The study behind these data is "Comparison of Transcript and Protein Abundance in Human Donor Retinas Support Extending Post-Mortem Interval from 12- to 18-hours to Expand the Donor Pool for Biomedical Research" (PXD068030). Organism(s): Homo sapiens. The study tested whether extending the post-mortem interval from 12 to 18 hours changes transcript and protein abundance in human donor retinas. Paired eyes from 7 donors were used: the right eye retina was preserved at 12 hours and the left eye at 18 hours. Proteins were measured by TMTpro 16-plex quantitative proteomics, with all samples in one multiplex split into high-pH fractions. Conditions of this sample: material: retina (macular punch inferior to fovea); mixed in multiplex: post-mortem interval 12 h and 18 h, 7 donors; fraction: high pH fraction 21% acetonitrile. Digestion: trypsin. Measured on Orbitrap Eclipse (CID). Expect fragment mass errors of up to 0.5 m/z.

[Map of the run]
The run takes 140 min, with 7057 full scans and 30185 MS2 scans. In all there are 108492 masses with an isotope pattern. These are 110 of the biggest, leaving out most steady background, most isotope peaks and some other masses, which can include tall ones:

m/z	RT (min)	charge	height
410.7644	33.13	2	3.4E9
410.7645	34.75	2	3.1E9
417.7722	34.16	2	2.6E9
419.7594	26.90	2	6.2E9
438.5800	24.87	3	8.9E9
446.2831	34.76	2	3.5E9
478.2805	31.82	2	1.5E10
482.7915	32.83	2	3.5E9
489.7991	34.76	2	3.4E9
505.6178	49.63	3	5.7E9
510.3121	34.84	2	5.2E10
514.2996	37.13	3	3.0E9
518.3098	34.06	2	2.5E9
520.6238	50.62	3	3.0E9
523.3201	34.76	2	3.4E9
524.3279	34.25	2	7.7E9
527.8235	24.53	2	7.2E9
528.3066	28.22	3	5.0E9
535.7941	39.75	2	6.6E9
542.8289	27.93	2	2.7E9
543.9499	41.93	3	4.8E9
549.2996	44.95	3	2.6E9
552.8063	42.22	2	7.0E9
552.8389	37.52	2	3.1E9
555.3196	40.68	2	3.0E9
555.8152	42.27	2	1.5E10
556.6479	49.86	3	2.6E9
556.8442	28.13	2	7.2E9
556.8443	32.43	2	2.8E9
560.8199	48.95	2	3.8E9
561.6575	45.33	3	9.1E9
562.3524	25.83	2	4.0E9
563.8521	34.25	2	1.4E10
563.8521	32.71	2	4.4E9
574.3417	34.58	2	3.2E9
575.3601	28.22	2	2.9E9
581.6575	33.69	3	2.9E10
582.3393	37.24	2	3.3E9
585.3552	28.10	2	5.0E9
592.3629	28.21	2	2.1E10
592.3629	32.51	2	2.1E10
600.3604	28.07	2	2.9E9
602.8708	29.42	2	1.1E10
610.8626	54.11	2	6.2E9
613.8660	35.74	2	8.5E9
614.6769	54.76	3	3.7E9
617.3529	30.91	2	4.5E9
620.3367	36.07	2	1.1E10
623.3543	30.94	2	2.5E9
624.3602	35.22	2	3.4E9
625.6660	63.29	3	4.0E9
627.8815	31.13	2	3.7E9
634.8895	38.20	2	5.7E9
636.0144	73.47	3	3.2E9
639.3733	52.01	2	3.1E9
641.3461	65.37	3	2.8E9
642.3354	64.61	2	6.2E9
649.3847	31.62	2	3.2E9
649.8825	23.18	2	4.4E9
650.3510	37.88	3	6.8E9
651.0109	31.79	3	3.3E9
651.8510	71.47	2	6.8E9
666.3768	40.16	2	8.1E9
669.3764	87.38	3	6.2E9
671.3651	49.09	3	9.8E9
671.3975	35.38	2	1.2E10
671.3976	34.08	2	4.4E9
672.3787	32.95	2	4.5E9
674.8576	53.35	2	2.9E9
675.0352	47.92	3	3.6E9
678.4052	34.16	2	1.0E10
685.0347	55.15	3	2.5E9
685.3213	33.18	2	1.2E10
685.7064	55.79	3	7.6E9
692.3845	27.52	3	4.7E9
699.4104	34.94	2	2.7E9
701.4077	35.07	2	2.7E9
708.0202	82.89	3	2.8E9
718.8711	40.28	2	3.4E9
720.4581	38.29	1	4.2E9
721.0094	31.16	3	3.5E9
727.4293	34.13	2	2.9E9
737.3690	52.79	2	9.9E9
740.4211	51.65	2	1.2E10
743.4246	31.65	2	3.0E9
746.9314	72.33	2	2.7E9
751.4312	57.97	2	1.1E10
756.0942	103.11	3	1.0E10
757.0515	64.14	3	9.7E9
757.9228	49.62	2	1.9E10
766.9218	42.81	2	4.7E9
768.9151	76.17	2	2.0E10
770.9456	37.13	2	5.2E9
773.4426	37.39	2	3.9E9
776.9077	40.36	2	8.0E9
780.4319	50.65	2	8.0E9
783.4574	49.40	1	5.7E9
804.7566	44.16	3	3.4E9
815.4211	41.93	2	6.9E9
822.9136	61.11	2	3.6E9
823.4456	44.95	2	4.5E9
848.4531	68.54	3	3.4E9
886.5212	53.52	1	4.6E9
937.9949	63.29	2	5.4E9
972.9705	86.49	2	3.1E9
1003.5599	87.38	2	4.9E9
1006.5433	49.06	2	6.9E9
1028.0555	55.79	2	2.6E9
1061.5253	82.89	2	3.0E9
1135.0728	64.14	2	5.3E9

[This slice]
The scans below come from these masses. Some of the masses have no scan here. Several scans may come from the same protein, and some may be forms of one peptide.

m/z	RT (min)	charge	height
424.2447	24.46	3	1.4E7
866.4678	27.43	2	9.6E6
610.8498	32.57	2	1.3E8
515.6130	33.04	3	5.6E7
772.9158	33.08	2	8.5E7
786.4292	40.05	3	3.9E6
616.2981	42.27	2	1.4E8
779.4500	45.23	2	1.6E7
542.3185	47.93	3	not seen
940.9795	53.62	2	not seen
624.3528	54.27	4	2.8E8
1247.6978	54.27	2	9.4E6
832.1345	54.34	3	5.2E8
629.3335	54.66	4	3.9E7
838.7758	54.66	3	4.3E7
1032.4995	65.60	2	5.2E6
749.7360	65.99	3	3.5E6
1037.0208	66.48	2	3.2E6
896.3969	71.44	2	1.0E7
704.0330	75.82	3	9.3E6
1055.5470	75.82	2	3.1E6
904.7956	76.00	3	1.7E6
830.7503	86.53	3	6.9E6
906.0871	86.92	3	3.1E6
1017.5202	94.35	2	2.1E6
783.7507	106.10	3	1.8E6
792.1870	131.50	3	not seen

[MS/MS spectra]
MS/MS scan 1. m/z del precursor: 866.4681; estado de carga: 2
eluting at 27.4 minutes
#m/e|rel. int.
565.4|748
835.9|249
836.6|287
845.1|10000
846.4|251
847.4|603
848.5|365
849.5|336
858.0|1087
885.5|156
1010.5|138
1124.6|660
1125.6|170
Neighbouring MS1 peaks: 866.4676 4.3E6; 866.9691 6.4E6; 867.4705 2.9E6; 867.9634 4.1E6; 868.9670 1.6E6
Marked peaks: 565.4 y3 +GGK(tmtpro) | 885.5 y5 +YR(cit) | 847.4 b5 | 1010.5 b6 +Y | 848.5 b5 M+1
Best candidate: (tmtpro)-GQNQDYR(cit)GGK(tmtpro)
Posterior probability: 0.40
Protein: Nucleolin (NCL, P19338), if the peptide is right

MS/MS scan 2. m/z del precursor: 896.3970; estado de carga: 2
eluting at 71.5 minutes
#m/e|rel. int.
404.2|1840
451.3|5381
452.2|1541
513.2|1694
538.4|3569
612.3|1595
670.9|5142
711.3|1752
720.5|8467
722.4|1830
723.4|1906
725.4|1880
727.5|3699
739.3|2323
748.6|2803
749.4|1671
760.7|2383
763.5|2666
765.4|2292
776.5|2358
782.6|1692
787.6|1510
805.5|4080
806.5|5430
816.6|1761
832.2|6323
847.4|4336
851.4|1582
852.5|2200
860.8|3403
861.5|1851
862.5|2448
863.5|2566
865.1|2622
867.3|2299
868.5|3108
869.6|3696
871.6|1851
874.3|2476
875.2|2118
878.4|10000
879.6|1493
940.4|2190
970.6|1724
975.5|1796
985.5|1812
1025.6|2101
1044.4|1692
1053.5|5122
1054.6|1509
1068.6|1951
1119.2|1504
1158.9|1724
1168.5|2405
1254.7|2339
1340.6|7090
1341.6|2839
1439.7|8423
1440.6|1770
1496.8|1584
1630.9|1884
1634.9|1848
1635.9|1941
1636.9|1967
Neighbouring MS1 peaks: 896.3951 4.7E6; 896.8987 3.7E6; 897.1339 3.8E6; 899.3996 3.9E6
Marked peaks: 452.2 y4 | 739.3 y7 +DGD | 404.2 b1 +(tmtpro)-V | 727.5 b3 +C(cam)Y | 1053.5 b5 +YY | 1168.5 b6 +D | 1340.6 b8 +GD | 1439.7 b9 +V | 1496.8 b10 +G | 862.5 a4 | 1025.6 a5 | 1054.6 b5 M+1 | 1341.6 b8 M+1 | 1440.6 b9 M+1
Best candidate: (tmtpro)-VC(cam)YYYDGDVGNY
Posterior probability: 0.90
Protein: Histone deacetylase 1 (HDAC1, Q13547)

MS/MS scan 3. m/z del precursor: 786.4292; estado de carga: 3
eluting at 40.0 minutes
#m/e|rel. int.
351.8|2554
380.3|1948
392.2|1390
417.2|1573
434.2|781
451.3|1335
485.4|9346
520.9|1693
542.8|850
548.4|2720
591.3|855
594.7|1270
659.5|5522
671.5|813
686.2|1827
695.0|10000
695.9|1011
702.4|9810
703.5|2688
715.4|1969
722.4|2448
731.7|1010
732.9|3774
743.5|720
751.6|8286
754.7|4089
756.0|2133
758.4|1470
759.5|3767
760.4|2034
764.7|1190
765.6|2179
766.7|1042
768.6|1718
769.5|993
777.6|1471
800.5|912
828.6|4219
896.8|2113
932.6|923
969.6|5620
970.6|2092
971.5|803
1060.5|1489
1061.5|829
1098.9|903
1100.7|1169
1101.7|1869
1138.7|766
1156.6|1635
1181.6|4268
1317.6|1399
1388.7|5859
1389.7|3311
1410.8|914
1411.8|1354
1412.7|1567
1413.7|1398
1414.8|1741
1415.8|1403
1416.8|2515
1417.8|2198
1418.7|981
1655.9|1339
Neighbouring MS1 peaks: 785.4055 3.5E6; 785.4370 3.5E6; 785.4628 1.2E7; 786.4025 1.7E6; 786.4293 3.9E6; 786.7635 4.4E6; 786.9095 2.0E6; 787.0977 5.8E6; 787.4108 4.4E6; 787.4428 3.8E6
Marked peaks: 451.3 y1 +K(tmtpro) | 548.4 y2 +P | 702.4 y4 +PG | 351.8 y4++ | 759.5 y5 +G | 380.3 y5++ | 485.4 y7++ +PL | 520.9 y8++ +A | 777.6 y12++ | 932.6 b5 | 1060.5 b6 +Q | 1317.6 b8 +QE | 659.5 b8++ | 1388.7 b9 +A | 695.0 b9++ | 743.5 b10++ +P | 1655.9 b12 +LG | 828.6 b12++ | 434.2 y1-NH3 | 768.6 y12-H2O++ | 392.2 a1 | 969.6 y7 or y15++ | 703.5 y4 M+1 | 760.4 y5 M+1 | 1061.5 b6 M+1 | 1389.7 b9 M+1
Best candidate: (tmtpro)-DQQQQQQEAPLGPGPK(tmtpro)
Posterior probability: 0.99
Protein: PR domain zinc finger protein 8 (PRDM8, Q9NQV8)

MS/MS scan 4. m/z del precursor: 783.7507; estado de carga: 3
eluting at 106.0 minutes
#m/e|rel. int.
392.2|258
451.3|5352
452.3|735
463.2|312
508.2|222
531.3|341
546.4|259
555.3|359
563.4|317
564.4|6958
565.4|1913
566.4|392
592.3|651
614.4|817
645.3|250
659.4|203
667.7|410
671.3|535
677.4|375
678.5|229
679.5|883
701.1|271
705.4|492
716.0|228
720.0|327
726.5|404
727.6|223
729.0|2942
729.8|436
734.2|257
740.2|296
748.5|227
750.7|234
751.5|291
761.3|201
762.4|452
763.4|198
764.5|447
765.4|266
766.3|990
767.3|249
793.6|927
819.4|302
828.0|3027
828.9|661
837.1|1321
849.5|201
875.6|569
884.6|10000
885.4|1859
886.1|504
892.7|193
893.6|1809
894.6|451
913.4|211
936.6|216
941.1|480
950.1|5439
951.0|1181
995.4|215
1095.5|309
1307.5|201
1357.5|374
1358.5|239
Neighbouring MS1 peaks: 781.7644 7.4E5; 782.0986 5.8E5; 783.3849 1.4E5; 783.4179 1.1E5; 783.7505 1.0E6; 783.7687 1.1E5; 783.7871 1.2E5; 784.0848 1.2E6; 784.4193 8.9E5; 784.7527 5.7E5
Marked peaks: 451.3 y1 +K(tmtpro) | 564.4 y2 +I | 677.4 y3 +L | 764.5 y4 +S | 893.6 y5 +E | 392.2 b1 +(tmtpro)-S | 463.2 b2 +A | 592.3 b3 +E | 705.4 b4 +L | 762.4 b5 +G | 913.4 b6 +C(triox) | 1357.5 b10 | 679.5 b10++ | 729.0 b11++ +V | 793.6 b12++ +E | 837.1 b13++ +S | 950.1 b15++ +LI | 546.4 y2-H2O | 875.6 y5-H2O | 828.0 b13-H2O++ | 884.6 b14-H2O++ | 885.4 a6 | 452.3 y1 M+1 | 565.4 y2 M+1 | 763.4 b5 M+1 | 765.4 y4 M+1 | 894.6 y5 M+1 | 1358.5 b10 M+1
Best candidate: (tmtpro)-SAELGC(triox)TVDEVESLIK(tmtpro)
Posterior probability: 0.90
Protein: Spectrin beta chain, non-erythrocytic 2 (SPTBN2, O15020)

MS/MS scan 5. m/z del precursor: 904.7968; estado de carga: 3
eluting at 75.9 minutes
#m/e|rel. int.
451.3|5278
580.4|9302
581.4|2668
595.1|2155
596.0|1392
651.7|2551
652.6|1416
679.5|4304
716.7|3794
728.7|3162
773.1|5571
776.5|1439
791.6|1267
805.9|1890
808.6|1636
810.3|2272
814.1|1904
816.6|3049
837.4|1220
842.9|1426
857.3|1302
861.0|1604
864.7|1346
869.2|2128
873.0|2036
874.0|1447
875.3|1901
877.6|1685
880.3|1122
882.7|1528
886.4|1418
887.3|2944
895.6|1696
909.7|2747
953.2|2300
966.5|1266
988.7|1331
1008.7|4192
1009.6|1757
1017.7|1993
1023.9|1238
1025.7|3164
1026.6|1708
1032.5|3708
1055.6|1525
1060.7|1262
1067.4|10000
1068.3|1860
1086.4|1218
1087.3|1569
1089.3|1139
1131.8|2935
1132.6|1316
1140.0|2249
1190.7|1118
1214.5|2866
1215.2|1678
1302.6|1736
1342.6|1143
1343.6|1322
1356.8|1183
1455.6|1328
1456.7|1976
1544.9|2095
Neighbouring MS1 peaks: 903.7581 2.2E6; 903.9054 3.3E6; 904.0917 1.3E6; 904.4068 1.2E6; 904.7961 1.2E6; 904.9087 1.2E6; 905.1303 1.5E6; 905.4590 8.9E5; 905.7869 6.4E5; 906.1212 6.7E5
Marked peaks: 451.3 y1 +K(tmtpro) | 580.4 y2 +E | 679.5 y3 +V | 808.6 y4 +E | 895.6 y5 +S | 966.5 y6 +A | 1060.7 b6 | 1302.6 b8 +EI | 716.7 b9++ +E | 1544.9 b10 +I | 773.1 b10++ | 816.6 b11++ +S | 909.7 b13++ +DA | 953.2 b14++ +S | 1017.7 b15++ +E | 1067.4 b16++ +V | 1131.8 b17++ +E | 877.6 y5-H2O | 1008.7 b15-H2O++ | 581.4 y2 M+1
Best candidate: (tmtpro)-VSYQDYEIEISDASEVEK(tmtpro)
Posterior probability: 0.99
Protein: Interferon-induced GTP-binding protein Mx1 (MX1, P20591)

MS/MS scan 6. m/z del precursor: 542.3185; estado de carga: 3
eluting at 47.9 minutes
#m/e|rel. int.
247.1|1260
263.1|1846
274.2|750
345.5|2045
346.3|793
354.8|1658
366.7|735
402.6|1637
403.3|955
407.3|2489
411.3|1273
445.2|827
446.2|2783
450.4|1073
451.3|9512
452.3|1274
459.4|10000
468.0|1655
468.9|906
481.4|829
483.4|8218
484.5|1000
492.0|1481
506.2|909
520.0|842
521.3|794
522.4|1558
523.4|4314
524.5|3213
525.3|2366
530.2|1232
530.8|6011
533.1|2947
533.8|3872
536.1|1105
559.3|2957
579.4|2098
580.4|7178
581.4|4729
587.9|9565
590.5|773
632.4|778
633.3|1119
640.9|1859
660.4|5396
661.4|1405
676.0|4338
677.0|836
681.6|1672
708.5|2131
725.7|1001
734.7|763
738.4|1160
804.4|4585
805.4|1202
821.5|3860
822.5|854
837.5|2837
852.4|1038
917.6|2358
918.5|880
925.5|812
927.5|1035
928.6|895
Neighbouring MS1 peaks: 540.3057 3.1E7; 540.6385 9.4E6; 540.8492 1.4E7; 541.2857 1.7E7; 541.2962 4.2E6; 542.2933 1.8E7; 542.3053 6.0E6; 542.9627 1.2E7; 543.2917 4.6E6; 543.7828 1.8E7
Marked peaks: 451.3 y1 +K(tmtpro) | 580.4 y2 +E | 708.5 y3 +Q | 354.8 y3++ | 821.5 y4 +L | 411.3 y4++ | 274.2 b2++ +(tmtpro)-EI | 804.4 b4 +EQ | 917.6 b5 +L | 459.4 b5++ | 523.4 b6++ +Q | 587.9 b7++ +E | 450.4 b5-H2O++ | 452.3 y1 M+1 | 805.4 b4 M+1 | 822.5 y4 M+1 | 918.5 b5 M+1
Best candidate: (tmtpro)-EIEQLQEK(tmtpro)
Posterior probability: 0.99
Protein: Protein MIS12 homolog (MIS12, Q9H081)

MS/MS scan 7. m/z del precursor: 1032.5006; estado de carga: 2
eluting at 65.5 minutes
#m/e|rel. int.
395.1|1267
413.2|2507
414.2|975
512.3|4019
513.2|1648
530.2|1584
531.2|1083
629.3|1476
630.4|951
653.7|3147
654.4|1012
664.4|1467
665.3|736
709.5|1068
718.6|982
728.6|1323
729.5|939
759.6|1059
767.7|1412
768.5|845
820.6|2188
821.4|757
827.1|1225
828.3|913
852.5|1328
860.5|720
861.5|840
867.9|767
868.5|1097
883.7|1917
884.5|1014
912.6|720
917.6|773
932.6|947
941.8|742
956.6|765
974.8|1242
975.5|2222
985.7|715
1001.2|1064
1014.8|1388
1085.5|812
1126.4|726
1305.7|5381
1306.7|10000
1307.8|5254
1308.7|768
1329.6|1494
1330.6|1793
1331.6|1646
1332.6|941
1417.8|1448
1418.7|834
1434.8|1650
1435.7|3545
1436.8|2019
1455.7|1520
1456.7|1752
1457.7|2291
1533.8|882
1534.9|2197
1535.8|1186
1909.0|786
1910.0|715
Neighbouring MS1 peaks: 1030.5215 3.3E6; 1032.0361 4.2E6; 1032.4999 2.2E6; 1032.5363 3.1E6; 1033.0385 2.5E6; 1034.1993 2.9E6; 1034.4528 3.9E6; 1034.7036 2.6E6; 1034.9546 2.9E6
Marked peaks: -
Best candidate: unassigned

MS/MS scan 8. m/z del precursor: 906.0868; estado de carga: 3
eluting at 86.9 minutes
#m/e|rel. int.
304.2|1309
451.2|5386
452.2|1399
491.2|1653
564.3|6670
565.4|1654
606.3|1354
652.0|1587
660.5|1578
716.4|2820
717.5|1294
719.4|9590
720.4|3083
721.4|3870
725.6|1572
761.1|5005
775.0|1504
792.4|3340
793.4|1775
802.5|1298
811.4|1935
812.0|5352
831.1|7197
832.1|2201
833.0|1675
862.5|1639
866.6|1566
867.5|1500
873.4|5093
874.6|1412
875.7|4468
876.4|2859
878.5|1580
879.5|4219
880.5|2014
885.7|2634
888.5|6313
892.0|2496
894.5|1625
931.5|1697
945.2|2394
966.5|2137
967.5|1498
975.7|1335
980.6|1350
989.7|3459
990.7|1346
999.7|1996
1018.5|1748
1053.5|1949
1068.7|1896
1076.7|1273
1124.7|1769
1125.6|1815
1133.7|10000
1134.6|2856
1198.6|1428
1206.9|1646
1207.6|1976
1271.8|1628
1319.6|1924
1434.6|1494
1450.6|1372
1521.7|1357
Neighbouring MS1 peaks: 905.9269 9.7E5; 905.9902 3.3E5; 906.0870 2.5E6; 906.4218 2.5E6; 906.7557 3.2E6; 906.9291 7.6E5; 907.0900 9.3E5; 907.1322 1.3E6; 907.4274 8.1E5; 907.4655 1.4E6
Marked peaks: 304.2 y2 +ER | 451.2 y3 +F | 564.3 y4 +L | 721.4 y5 +R(cit) | 792.4 y6 +A | 879.5 y7 +S | 966.5 y8 +S | 1053.5 y9 +S | 999.7 y17++ | 491.2 b1 +(tmtpro)-W | 606.3 b2 +D | 719.4 b3 +L | 931.5 b5 +PD | 1018.5 b6 +S | 1319.6 b8 +DW | 1434.6 b9 +D | 775.0 b10++ +N | 875.7 b12++ +DS | 1133.7 b17++ | 1271.8 b19++ +FE | 989.7 b15-H2O++ | 1124.7 b17-H2O++ | 452.2 y3 M+1 | 565.4 y4 M+1 | 720.4 b3 M+1 | 793.4 y6 M+1 | 880.5 y7 M+1 | 967.5 y8 M+1
Best candidate: (tmtpro)-WDLPDSDWDNDSSSAR(cit)LFER
Posterior probability: 0.90
Protein: Spectrin beta chain, non-erythrocytic 2 (SPTBN2, O15020)

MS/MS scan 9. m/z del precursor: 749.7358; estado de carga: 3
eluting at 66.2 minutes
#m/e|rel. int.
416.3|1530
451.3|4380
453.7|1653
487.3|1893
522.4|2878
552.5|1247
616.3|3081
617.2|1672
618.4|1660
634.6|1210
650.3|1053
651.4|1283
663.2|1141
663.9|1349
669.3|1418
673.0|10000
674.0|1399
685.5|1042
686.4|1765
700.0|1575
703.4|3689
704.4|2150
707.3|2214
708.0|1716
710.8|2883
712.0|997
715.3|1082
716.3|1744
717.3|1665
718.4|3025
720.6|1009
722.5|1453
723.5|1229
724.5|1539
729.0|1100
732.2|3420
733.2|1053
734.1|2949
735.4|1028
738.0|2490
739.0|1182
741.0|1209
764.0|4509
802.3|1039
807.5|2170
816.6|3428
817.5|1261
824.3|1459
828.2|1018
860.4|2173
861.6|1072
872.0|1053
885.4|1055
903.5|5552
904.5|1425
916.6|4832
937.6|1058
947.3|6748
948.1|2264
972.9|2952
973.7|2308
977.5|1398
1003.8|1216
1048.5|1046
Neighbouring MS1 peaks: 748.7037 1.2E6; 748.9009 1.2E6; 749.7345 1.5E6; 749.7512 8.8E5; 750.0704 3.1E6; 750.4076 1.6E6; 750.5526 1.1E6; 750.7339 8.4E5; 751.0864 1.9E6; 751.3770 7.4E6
Marked peaks: 416.3 y3 +LQR | 487.3 y4 +A | 703.4 y6 +SE | 903.5 y8 +SL | 860.4 b5 | 673.0 b9++ | 716.3 b10++ +S | 916.6 b14++ | 686.4 y6-NH3 | 764.0 b11-H2O++ | 616.3 y5 or b8++ | 816.6 b12++ or y7 | 704.4 y6 M+1 | 861.6 b5 M+1 | 904.5 y8 M+1
Best candidate: (tmtpro)-GQQEIQDQLSLSEALQR
Posterior probability: 0.99
Protein: Interferon-induced GTP-binding protein Mx1 (MX1, P20591)

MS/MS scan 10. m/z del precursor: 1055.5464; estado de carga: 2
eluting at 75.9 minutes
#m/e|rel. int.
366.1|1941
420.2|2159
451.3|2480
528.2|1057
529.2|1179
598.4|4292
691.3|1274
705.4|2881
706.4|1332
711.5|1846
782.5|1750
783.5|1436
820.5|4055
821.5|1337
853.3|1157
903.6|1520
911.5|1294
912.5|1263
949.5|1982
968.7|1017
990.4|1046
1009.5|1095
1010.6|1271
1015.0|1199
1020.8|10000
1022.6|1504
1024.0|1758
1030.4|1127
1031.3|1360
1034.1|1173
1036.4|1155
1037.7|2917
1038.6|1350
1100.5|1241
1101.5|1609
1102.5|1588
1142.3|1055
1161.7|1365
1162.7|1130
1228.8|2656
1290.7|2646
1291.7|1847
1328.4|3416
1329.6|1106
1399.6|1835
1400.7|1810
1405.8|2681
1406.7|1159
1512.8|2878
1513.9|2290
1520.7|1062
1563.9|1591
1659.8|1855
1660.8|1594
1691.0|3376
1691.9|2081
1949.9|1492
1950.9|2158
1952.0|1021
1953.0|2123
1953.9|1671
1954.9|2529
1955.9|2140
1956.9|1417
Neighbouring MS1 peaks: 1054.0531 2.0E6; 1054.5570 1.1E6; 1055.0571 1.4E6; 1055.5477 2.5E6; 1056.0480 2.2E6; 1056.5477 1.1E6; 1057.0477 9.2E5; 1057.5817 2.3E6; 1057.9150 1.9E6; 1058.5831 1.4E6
Marked peaks: 451.3 y1 +K(tmtpro) | 598.4 y2 +F | 711.5 y3 +I | 782.5 y4 +A | 911.5 y5 +E | 1161.7 y7 +SY | 1290.7 y8 +E | 1405.8 y9 +D | 1520.7 y10 +D | 1691.0 y12 +GI | 420.2 b1 +(tmtpro)-D | 705.4 b4 +GID | 820.5 b5 +D | 949.5 b6 +E | 1036.4 b7 +S | 1328.4 b9 +YE | 1399.6 b10 +A | 1512.8 b11 +I | 1659.8 b12 +F | 706.4 b4 M+1 | 821.5 b5 M+1 | 1162.7 y7 M+1 | 1291.7 y8 M+1 | 1400.7 b10 M+1 | 1406.7 y9 M+1 | 1513.9 b11 M+1 | 1660.8 b12 M+1 | 1691.9 y12 M+1
Best candidate: (tmtpro)-DGIDDESYEAIFK(tmtpro)
Posterior probability: 0.99
Protein: Histone deacetylase 1 (HDAC1, Q13547)

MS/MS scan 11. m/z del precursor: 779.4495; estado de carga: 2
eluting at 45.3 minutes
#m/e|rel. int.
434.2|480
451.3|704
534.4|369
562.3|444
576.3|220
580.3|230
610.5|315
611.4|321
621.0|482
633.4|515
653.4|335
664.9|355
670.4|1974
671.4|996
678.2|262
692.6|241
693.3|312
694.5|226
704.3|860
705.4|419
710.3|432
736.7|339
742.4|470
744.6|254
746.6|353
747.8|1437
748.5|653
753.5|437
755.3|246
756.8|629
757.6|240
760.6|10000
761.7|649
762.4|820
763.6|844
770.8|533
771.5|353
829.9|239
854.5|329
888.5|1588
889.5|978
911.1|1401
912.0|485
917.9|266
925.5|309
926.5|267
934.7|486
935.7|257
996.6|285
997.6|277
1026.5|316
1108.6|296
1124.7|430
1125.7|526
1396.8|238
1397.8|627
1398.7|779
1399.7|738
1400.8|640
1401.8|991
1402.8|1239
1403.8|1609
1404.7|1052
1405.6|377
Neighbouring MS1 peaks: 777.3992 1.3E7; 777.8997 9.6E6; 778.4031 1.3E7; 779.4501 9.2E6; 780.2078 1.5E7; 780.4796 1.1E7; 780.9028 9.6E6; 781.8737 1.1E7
Marked peaks: 670.4 y6 | 854.5 y8 +AL | 925.5 y9 +A | 996.6 y10 +A | 1124.7 y11 +Q | 434.2 b1 +(tmtpro)-E | 562.3 b2 +Q | 633.4 b3 +A | 704.3 b4 +A | 888.5 b6 +AL | 653.4 y6-NH3 | 534.4 a2 | 671.4 y6 M+1 | 705.4 b4 M+1 | 889.5 b6 M+1
Best candidate: (tmtpro)-EQAAALPPTLSR
Posterior probability: 0.90
Protein: Spectrin beta chain, non-erythrocytic 2 (SPTBN2, O15020)

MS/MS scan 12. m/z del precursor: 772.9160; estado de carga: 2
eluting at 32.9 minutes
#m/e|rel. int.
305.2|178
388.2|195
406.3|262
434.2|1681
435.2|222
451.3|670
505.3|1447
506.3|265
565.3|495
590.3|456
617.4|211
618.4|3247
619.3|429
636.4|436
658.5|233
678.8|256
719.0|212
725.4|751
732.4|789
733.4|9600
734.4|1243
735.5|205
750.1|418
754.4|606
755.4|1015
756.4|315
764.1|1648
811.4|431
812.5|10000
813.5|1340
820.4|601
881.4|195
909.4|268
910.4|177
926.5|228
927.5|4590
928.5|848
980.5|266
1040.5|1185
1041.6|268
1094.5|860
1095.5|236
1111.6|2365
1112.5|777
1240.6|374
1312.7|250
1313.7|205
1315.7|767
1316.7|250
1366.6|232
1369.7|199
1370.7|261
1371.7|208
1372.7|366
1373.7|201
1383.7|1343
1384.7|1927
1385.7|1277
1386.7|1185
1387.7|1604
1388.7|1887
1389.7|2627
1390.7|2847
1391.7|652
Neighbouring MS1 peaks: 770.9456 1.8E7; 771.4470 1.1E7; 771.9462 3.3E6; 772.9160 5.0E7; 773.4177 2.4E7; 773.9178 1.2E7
Marked peaks: 451.3 y1 +K(tmtpro) | 565.3 y2 +N | 725.4 y3 +C(cam) | 812.5 y4 +S | 927.5 y5 +N(deam) | 1040.5 y6 +L | 1111.6 y7 +A | 434.2 b1 +(tmtpro)-E | 505.3 b2 +A | 618.4 b3 +L | 733.4 b4 +N(deam) | 820.4 b5 +S | 980.5 b6 +C(cam) | 1094.5 b7 +N | 909.4 y5-H2O | 406.3 a1 | 590.3 a3 | 764.1 parent-H2O++ | 435.2 b1 M+1 | 506.3 b2 M+1 | 619.3 b3 M+1 | 734.4 b4 M+1 | 813.5 y4 M+1 | 928.5 y5 M+1 | 1041.6 y6 M+1 | 1095.5 b7 M+1 | 1112.5 y7 M+1
Best candidate: (tmtpro)-EALN(deam)SC(cam)NK(tmtpro)
Posterior probability: 0.98
Protein: Nucleolin (NCL, P19338)

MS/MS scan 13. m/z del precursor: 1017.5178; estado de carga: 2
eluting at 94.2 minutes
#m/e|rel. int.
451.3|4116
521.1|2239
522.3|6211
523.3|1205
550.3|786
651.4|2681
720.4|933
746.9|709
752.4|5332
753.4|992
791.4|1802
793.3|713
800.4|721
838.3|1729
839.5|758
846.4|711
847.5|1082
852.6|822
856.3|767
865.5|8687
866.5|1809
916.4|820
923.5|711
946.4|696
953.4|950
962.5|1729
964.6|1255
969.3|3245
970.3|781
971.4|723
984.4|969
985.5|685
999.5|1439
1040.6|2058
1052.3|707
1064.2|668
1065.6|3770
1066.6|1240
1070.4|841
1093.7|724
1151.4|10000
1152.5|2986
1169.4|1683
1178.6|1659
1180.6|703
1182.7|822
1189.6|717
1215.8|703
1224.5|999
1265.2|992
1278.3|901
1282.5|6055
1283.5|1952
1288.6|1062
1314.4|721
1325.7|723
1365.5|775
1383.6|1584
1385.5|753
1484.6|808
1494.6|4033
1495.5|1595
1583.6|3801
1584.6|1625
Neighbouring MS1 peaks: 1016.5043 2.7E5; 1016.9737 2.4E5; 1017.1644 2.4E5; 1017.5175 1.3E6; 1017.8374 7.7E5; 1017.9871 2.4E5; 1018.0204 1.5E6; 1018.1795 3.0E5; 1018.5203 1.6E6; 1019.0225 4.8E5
Marked peaks: 451.3 y1 +K(tmtpro) | 522.3 y2 +A | 651.4 y3 +E | 752.4 y4 +T | 865.5 y5 +I | 964.6 y6 +V | 1065.6 y7 +T | 1178.6 y8 +I | 1325.7 y9 +F | 521.1 b4 | 856.3 b7 +TSF | 969.3 b8 +I | 1070.4 b9 +T | 1169.4 b10 +V | 1282.5 b11 +I | 1383.6 b12 +T | 1583.6 b14 +EA | 847.5 y5-H2O | 838.3 b7-H2O | 1052.3 b9-H2O | 1151.4 b10-H2O | 1365.5 b12-H2O | 1494.6 b13-H2O | 1484.6 a13 | 523.3 y2 M+1 | 753.4 y4 M+1 | 866.5 y5 M+1 | 970.3 b8 M+1 | 1066.6 y7 M+1 | 1152.5 b10-H2O M+1 | 1283.5 b11 M+1 | 1495.5 b13-H2O M+1 | 1584.6 b14 M+1
Best candidate: (ac)-M(ox)EDSTSFITVITEAK(tmtpro)
Posterior probability: 0.99
Protein: Oxysterol-binding protein 2 (OSBP2, Q969R2)

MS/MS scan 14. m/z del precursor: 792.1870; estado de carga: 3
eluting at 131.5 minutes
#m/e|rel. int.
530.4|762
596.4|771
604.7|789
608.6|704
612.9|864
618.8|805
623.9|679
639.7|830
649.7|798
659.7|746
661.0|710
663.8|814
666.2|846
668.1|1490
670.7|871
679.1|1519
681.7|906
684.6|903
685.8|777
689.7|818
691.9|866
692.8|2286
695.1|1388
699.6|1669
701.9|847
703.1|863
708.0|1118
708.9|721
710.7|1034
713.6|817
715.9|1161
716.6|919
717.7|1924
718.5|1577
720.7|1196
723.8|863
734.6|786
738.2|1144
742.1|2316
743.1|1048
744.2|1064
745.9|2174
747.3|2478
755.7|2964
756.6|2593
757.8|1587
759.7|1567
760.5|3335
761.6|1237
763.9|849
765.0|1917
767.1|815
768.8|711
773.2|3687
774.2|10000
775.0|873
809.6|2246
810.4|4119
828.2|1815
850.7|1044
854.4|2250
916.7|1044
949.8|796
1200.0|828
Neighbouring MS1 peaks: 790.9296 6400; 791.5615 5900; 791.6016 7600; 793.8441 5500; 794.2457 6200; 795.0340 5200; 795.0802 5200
Marked peaks: -
Best candidate: unassigned

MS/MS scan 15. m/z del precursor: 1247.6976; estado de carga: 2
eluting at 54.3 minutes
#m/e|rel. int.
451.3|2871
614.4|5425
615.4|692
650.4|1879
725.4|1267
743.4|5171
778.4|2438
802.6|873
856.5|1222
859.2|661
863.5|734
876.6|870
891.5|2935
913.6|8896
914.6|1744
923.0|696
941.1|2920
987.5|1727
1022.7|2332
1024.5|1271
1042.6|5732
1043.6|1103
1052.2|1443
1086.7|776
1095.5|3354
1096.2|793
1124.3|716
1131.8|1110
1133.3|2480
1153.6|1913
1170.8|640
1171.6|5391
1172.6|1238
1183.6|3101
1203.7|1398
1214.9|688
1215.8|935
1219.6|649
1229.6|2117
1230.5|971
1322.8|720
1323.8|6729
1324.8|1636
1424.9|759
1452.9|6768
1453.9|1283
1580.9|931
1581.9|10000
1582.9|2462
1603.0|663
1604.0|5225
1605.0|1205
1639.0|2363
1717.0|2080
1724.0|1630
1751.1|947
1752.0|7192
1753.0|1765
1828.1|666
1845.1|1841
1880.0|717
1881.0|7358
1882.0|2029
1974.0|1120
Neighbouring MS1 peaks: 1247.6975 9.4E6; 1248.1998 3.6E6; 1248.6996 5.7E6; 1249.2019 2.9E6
Marked peaks: 451.3 y1 +K(tmtpro) | 614.4 y2 +Y | 743.4 y3 +E | 856.5 y4 +I | 913.6 y5 +G | 1042.6 y6 +E | 1171.6 y7 +E | 1604.0 y8 +K(tmtpro) | 802.6 y8++ | 1717.0 y9 +L | 859.2 y9++ | 1845.1 y10 +Q | 923.0 y10++ | 1974.0 y11 +E | 987.5 y11++ | 1052.2 y12++ +E | 650.4 b3 +(tmtpro)-SEE | 778.4 b4 +Q | 891.5 b5 +L | 1323.8 b6 +K(tmtpro) | 1452.9 b7 +E | 1581.9 b8 +E | 1639.0 b9 +G | 1752.0 b10 +I | 876.6 b10++ | 1881.0 b11 +E | 941.1 b11++ | 1022.7 b12++ +Y | 725.4 y3-H2O | 1024.5 y6-H2O | 1153.6 y7-H2O | 1828.1 y10-NH3 | 863.5 a5 | 1424.9 a7 | 1724.0 a10 | 615.4 y2 M+1 | 914.6 y5 M+1 | 1043.6 y6 M+1 | 1172.6 y7 M+1 | 1324.8 b6 M+1 | 1453.9 b7 M+1 | 1582.9 b8 M+1 | 1605.0 y8 M+1 | 1753.0 b10 M+1 | 1882.0 b11 M+1
Best candidate: (tmtpro)-SEEQLK(tmtpro)EEGIEYK(tmtpro)
Posterior probability: 0.99
Protein: Dihydrolipoyl dehydrogenase, mitochondrial (DLD, P09622)

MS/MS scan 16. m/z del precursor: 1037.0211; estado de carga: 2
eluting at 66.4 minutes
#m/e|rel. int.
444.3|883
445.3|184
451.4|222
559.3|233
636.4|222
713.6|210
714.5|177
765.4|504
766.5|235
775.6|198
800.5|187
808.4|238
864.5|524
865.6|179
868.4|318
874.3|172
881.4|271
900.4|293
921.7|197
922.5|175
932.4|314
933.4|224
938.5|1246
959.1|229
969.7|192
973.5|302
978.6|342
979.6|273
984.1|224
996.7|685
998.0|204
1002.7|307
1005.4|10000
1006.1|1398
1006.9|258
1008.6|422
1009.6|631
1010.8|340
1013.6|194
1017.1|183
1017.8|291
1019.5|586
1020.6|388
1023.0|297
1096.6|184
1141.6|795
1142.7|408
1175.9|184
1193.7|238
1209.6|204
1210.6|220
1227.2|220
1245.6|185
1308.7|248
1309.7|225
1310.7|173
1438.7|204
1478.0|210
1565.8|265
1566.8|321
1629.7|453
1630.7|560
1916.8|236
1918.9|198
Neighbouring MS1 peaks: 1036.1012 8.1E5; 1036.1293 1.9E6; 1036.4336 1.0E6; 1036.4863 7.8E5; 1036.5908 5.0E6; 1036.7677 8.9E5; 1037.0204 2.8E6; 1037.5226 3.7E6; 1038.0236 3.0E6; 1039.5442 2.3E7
Marked peaks: 444.3 y4 | 559.3 y5 +N(deam) | 932.4 y8 +PM(ox)E | 1209.6 y10 +NY | 1308.7 y11 +V | 636.4 b3 +(tmtpro)-SML | 765.4 b4 +E | 864.5 b5 +V | 978.6 b6 +N | 1141.6 b7 +Y | 1629.7 b11 | 1210.6 a8 | 445.3 y4 M+1 | 766.5 b4 M+1 | 865.6 b5 M+1 | 933.4 y8 M+1 | 979.6 b6 M+1 | 1142.7 b7 M+1 | 1309.7 y11 M+1 | 1630.7 b11 M+1
Best candidate: (tmtpro)-SMLEVNYPM(ox)EN(deam)GIVR
Posterior probability: 0.80
Alternatives: (tmtpro)-SMLEVNYP(ox)MEN(deam)GIVR (confidence 0.05)
Localization is not certain.
Protein: Actin-related protein 2 (ACTR2, P61160)

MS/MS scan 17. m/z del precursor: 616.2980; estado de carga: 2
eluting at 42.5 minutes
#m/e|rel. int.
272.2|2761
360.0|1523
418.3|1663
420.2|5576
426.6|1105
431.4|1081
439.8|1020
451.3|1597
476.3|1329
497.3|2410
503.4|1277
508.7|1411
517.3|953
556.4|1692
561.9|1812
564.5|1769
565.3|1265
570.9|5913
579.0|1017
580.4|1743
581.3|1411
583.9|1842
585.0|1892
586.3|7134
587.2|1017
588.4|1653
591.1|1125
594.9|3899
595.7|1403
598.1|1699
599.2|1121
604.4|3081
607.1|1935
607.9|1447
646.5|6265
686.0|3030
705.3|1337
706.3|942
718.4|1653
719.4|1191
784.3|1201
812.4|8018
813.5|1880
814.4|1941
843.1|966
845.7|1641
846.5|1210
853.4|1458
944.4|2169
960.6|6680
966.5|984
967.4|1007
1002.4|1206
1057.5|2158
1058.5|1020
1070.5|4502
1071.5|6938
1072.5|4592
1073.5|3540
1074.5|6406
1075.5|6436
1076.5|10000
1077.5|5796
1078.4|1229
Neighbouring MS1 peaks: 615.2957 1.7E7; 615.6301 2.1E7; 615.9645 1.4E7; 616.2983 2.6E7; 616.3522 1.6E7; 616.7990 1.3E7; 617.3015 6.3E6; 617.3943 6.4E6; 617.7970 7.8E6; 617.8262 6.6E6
Marked peaks: -
Best candidate: not identified

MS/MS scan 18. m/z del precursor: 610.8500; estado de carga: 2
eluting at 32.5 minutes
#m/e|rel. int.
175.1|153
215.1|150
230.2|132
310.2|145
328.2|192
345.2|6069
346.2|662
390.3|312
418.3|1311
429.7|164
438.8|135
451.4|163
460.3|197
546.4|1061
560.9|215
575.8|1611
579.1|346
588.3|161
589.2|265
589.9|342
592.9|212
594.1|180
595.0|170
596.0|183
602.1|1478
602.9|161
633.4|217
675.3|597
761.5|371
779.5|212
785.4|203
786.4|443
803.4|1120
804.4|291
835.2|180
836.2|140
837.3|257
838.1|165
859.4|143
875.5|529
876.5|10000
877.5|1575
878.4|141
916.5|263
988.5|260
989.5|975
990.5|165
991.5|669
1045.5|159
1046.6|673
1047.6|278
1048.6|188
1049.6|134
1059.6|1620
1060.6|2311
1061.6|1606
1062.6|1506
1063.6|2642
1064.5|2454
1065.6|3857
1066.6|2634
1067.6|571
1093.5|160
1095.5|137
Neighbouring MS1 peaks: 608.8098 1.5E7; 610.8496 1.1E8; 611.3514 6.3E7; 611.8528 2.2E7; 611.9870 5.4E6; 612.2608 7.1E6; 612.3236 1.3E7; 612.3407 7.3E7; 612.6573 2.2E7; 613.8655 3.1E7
Marked peaks: 175.1 y1 +R | 345.2 y3 +LG | 675.3 y6 +SQD | 803.4 y7 +Q | 418.3 b1 +(tmtpro)-L | 546.4 b2 +Q | 633.4 b3 +S | 761.5 b4 +Q | 876.5 b5 +D | 989.5 b6 +L | 1046.6 b7 +G | 785.4 y7-H2O | 786.4 y7-NH3 | 390.3 a1 | 602.1 parent-H2O++ | 804.4 y7 M+1 | 877.5 b5 M+1 | 990.5 b6 M+1 | 1047.6 b7 M+1
Best candidate: (tmtpro)-LQSQDLGR
Posterior probability: 0.99
Protein: Spectrin beta chain, non-erythrocytic 2 (SPTBN2, O15020)

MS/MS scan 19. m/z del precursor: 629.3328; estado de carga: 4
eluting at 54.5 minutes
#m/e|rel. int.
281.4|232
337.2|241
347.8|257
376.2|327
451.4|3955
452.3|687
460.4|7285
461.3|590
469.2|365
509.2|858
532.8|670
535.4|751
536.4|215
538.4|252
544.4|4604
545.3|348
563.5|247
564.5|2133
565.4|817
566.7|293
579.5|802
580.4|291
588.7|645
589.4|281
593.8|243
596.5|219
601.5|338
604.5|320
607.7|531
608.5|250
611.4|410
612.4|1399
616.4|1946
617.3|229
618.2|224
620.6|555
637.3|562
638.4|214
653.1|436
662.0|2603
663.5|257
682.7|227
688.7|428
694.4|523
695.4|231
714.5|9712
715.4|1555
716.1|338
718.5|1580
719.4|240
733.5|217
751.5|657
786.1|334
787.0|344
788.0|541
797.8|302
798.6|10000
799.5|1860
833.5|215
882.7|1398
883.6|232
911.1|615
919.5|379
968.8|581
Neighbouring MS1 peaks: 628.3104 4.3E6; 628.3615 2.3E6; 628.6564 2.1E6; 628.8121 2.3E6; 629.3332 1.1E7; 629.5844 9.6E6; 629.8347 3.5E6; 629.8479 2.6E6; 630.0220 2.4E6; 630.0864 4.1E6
Marked peaks: 451.4 y1 +K(tmtpro) | 579.5 y2 +Q | 694.4 y3 +D | 751.5 y4 +G | 919.5 y6 +PA | 460.4 y6++ | 544.4 y8++ +PA | 589.4 b2 +(tmtpro)-FH | 509.2 b6++ | 616.4 b8++ +DV | 714.5 b10++ +PV | 798.6 b12++ +PA | 882.7 b14++ +PA | 733.5 y4-H2O | 580.4 y2 M+1 | 695.4 y3 M+1
Best candidate: (tmtpro)-FHPDTDDVPVPAPAGDQK(tmtpro)
Posterior probability: 0.99
Protein: Nucleobindin-1 (NUCB1, Q02818)

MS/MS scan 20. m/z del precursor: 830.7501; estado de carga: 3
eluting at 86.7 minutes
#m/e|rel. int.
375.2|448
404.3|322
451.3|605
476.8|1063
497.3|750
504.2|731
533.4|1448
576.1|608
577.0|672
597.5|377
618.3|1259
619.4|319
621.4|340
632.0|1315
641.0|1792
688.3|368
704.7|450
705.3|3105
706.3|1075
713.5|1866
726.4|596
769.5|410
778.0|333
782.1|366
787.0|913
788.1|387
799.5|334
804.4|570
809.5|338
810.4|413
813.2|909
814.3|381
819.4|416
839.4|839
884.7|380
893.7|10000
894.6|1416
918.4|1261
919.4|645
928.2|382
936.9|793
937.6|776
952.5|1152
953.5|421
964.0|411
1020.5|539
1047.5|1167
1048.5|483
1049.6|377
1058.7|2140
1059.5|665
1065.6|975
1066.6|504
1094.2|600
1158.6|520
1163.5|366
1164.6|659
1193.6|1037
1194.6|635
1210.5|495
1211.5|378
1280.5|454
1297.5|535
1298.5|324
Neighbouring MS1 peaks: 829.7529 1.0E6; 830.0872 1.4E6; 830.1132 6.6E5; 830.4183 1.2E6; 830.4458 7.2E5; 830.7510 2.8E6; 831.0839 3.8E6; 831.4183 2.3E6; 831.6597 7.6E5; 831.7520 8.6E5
Marked peaks: 375.2 y3 +AER | 504.2 y4 +E | 618.3 y5 +N | 705.3 y6 +S | 804.4 y7 +V | 918.4 y8 +N | 1047.5 y9 +E | 1210.5 y10 +Y | 1297.5 y11 +S | 726.4 b3 +(tmtpro)-EYE | 839.4 b4 +I | 952.5 b5 +L | 476.8 b5++ | 1065.6 b6 +L | 533.4 b6++ | 1193.6 b7 +Q | 787.0 b10++ +SYE | 893.7 b12++ +NV | 1058.7 b15++ +SNE | 1094.2 b16++ +A | 1158.6 b17++ +E | 688.3 y6-NH3 | 641.0 b8++ or y11-NH3++ | 713.5 y12++ or b9-H2O++ | 619.4 y5 M+1 | 706.3 y6 M+1 | 919.4 y8 M+1 | 953.5 b5 M+1 | 1048.5 y9 M+1 | 1066.6 b6 M+1 | 1194.6 b7 M+1 | 1211.5 y10 M+1 | 1298.5 y11 M+1
Best candidate: (tmtpro)-EYEILLQSYENVSNEAER
Posterior probability: 0.99
Protein: Golgin subfamily B member 1 (GOLGB1, Q14789)

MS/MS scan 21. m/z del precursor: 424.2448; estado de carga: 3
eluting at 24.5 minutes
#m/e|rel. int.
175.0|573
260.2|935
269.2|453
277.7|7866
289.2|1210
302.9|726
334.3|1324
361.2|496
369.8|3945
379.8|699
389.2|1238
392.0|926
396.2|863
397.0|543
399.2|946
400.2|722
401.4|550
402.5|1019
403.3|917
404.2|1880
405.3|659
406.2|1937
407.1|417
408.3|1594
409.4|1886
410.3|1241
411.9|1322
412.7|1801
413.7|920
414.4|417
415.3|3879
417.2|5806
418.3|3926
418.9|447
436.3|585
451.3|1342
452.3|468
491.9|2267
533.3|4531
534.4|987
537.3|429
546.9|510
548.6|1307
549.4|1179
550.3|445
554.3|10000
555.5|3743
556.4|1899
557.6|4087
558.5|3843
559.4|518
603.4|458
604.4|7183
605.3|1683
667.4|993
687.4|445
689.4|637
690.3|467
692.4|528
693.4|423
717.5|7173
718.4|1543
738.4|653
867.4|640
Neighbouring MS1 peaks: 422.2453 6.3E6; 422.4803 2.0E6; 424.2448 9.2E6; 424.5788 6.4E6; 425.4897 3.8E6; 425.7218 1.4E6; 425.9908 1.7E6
Marked peaks: 175.0 y1 +R | 289.2 y2 +N | 417.2 y3 +Q | 554.3 y4 +H | 277.7 y4++ | 667.4 y5 +L | 334.3 y5++ | 738.4 y6 +A | 369.8 y6++ | 867.4 y7 +E | 404.2 b1 +(tmtpro)-V | 533.3 b2 +E | 604.4 b3 +A | 717.5 b4 +L | 491.9 b6++ +HQ | 399.2 y3-H2O | 537.3 y4-NH3 | 405.3 b1 M+1 | 534.4 b2 M+1 | 555.5 y4 M+1 | 605.3 b3 M+1 | 718.4 b4 M+1
Best candidate: (tmtpro)-VEALHQNR
Posterior probability: 0.99
Protein: Zinc finger protein 346 (ZNF346, Q9UL40)

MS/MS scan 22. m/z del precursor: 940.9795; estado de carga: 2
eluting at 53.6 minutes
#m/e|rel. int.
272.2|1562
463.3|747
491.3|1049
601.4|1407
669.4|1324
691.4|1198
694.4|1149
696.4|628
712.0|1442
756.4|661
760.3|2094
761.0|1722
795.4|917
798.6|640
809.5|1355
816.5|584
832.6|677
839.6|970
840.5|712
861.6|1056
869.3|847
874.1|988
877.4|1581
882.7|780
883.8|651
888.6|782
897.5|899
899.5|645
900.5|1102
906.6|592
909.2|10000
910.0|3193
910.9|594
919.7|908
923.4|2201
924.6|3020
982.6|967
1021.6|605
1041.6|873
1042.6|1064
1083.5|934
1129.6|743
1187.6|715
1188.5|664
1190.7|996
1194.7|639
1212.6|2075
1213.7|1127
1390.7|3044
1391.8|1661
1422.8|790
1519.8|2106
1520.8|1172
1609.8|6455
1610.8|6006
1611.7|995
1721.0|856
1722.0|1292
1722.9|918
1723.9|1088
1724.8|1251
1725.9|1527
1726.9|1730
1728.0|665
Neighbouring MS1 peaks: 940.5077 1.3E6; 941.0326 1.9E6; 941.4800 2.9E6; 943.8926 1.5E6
Marked peaks: 272.2 y2 +PR | 669.4 y6 | 798.6 y7 +E | 899.5 y8 +T | 756.4 b3 +(tmtpro)-C(cam)YQ | 869.3 b4 +I | 982.6 b5 +L | 1083.5 b6 +T | 1212.6 b7 +E | 1609.8 b11 | 1194.7 b7-H2O | 1213.7 b7 M+1 | 1610.8 b11 M+1
Best candidate: (tmtpro)-C(cam)YQILTEPNADPR
Posterior probability: 0.85
Protein: Importin-7 (IPO7, O95373)

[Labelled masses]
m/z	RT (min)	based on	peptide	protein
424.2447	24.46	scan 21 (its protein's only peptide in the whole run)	(tmtpro)-VEALHQNR	ZNF346 (rests on one peptide)
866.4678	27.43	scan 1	(tmtpro)-GQNQDYR(cit)GGK(tmtpro) (only a guess)	NCL, if the peptide is right
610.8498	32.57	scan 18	(tmtpro)-LQSQDLGR	SPTBN2
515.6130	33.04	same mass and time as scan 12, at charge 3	(tmtpro)-EALN(deam)SC(cam)NK(tmtpro)	NCL
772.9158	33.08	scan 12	(tmtpro)-EALN(deam)SC(cam)NK(tmtpro)	NCL
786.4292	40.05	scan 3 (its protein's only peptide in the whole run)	(tmtpro)-DQQQQQQEAPLGPGPK(tmtpro)	PRDM8 (rests on one peptide)
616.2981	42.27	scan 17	not assigned	-
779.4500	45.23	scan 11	(tmtpro)-EQAAALPPTLSR	SPTBN2
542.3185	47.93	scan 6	(tmtpro)-EIEQLQEK(tmtpro)	MIS12
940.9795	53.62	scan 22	(tmtpro)-C(cam)YQILTEPNADPR	IPO7
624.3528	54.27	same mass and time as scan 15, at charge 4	(tmtpro)-SEEQLK(tmtpro)EEGIEYK(tmtpro)	DLD
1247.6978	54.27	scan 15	(tmtpro)-SEEQLK(tmtpro)EEGIEYK(tmtpro)	DLD
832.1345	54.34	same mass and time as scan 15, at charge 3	(tmtpro)-SEEQLK(tmtpro)EEGIEYK(tmtpro)	DLD
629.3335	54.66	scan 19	(tmtpro)-FHPDTDDVPVPAPAGDQK(tmtpro)	NUCB1
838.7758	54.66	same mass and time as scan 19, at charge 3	(tmtpro)-FHPDTDDVPVPAPAGDQK(tmtpro)	NUCB1
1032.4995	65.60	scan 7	not assigned	-
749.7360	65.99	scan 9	(tmtpro)-GQQEIQDQLSLSEALQR	MX1
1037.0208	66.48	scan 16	(tmtpro)-SMLEVNYPM(ox)EN(deam)GIVR (site uncertain)	ACTR2
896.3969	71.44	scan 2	(tmtpro)-VC(cam)YYYDGDVGNY	HDAC1
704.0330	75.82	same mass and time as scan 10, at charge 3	(tmtpro)-DGIDDESYEAIFK(tmtpro)	HDAC1
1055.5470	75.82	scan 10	(tmtpro)-DGIDDESYEAIFK(tmtpro)	HDAC1
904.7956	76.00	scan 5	(tmtpro)-VSYQDYEIEISDASEVEK(tmtpro)	MX1
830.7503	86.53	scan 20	(tmtpro)-EYEILLQSYENVSNEAER	GOLGB1
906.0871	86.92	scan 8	(tmtpro)-WDLPDSDWDNDSSSAR(cit)LFER	SPTBN2
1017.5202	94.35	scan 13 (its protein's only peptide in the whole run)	(ac)-M(ox)EDSTSFITVITEAK(tmtpro)	OSBP2 (rests on one peptide)
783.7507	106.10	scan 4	(tmtpro)-SAELGC(triox)TVDEVESLIK(tmtpro)	SPTBN2
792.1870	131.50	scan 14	not assigned	-

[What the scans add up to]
- Scans 2 and 10: 2 peptides of Histone deacetylase 1 (HDAC1, Q13547). These scans cover residues 11-22 and 230-242 of its 482 residues.
- Scans 4, 8, 11 and 18: 4 peptides of Spectrin beta chain, non-erythrocytic 2 (SPTBN2, O15020). These scans cover residues 26-45, 554-561, 808-819 and 2038-2053 of its 2390 residues.
- Scans 5 and 9: 2 peptides of Interferon-induced GTP-binding protein Mx1 (MX1, P20591). These scans cover residues 124-141 and 282-298 of its 662 residues.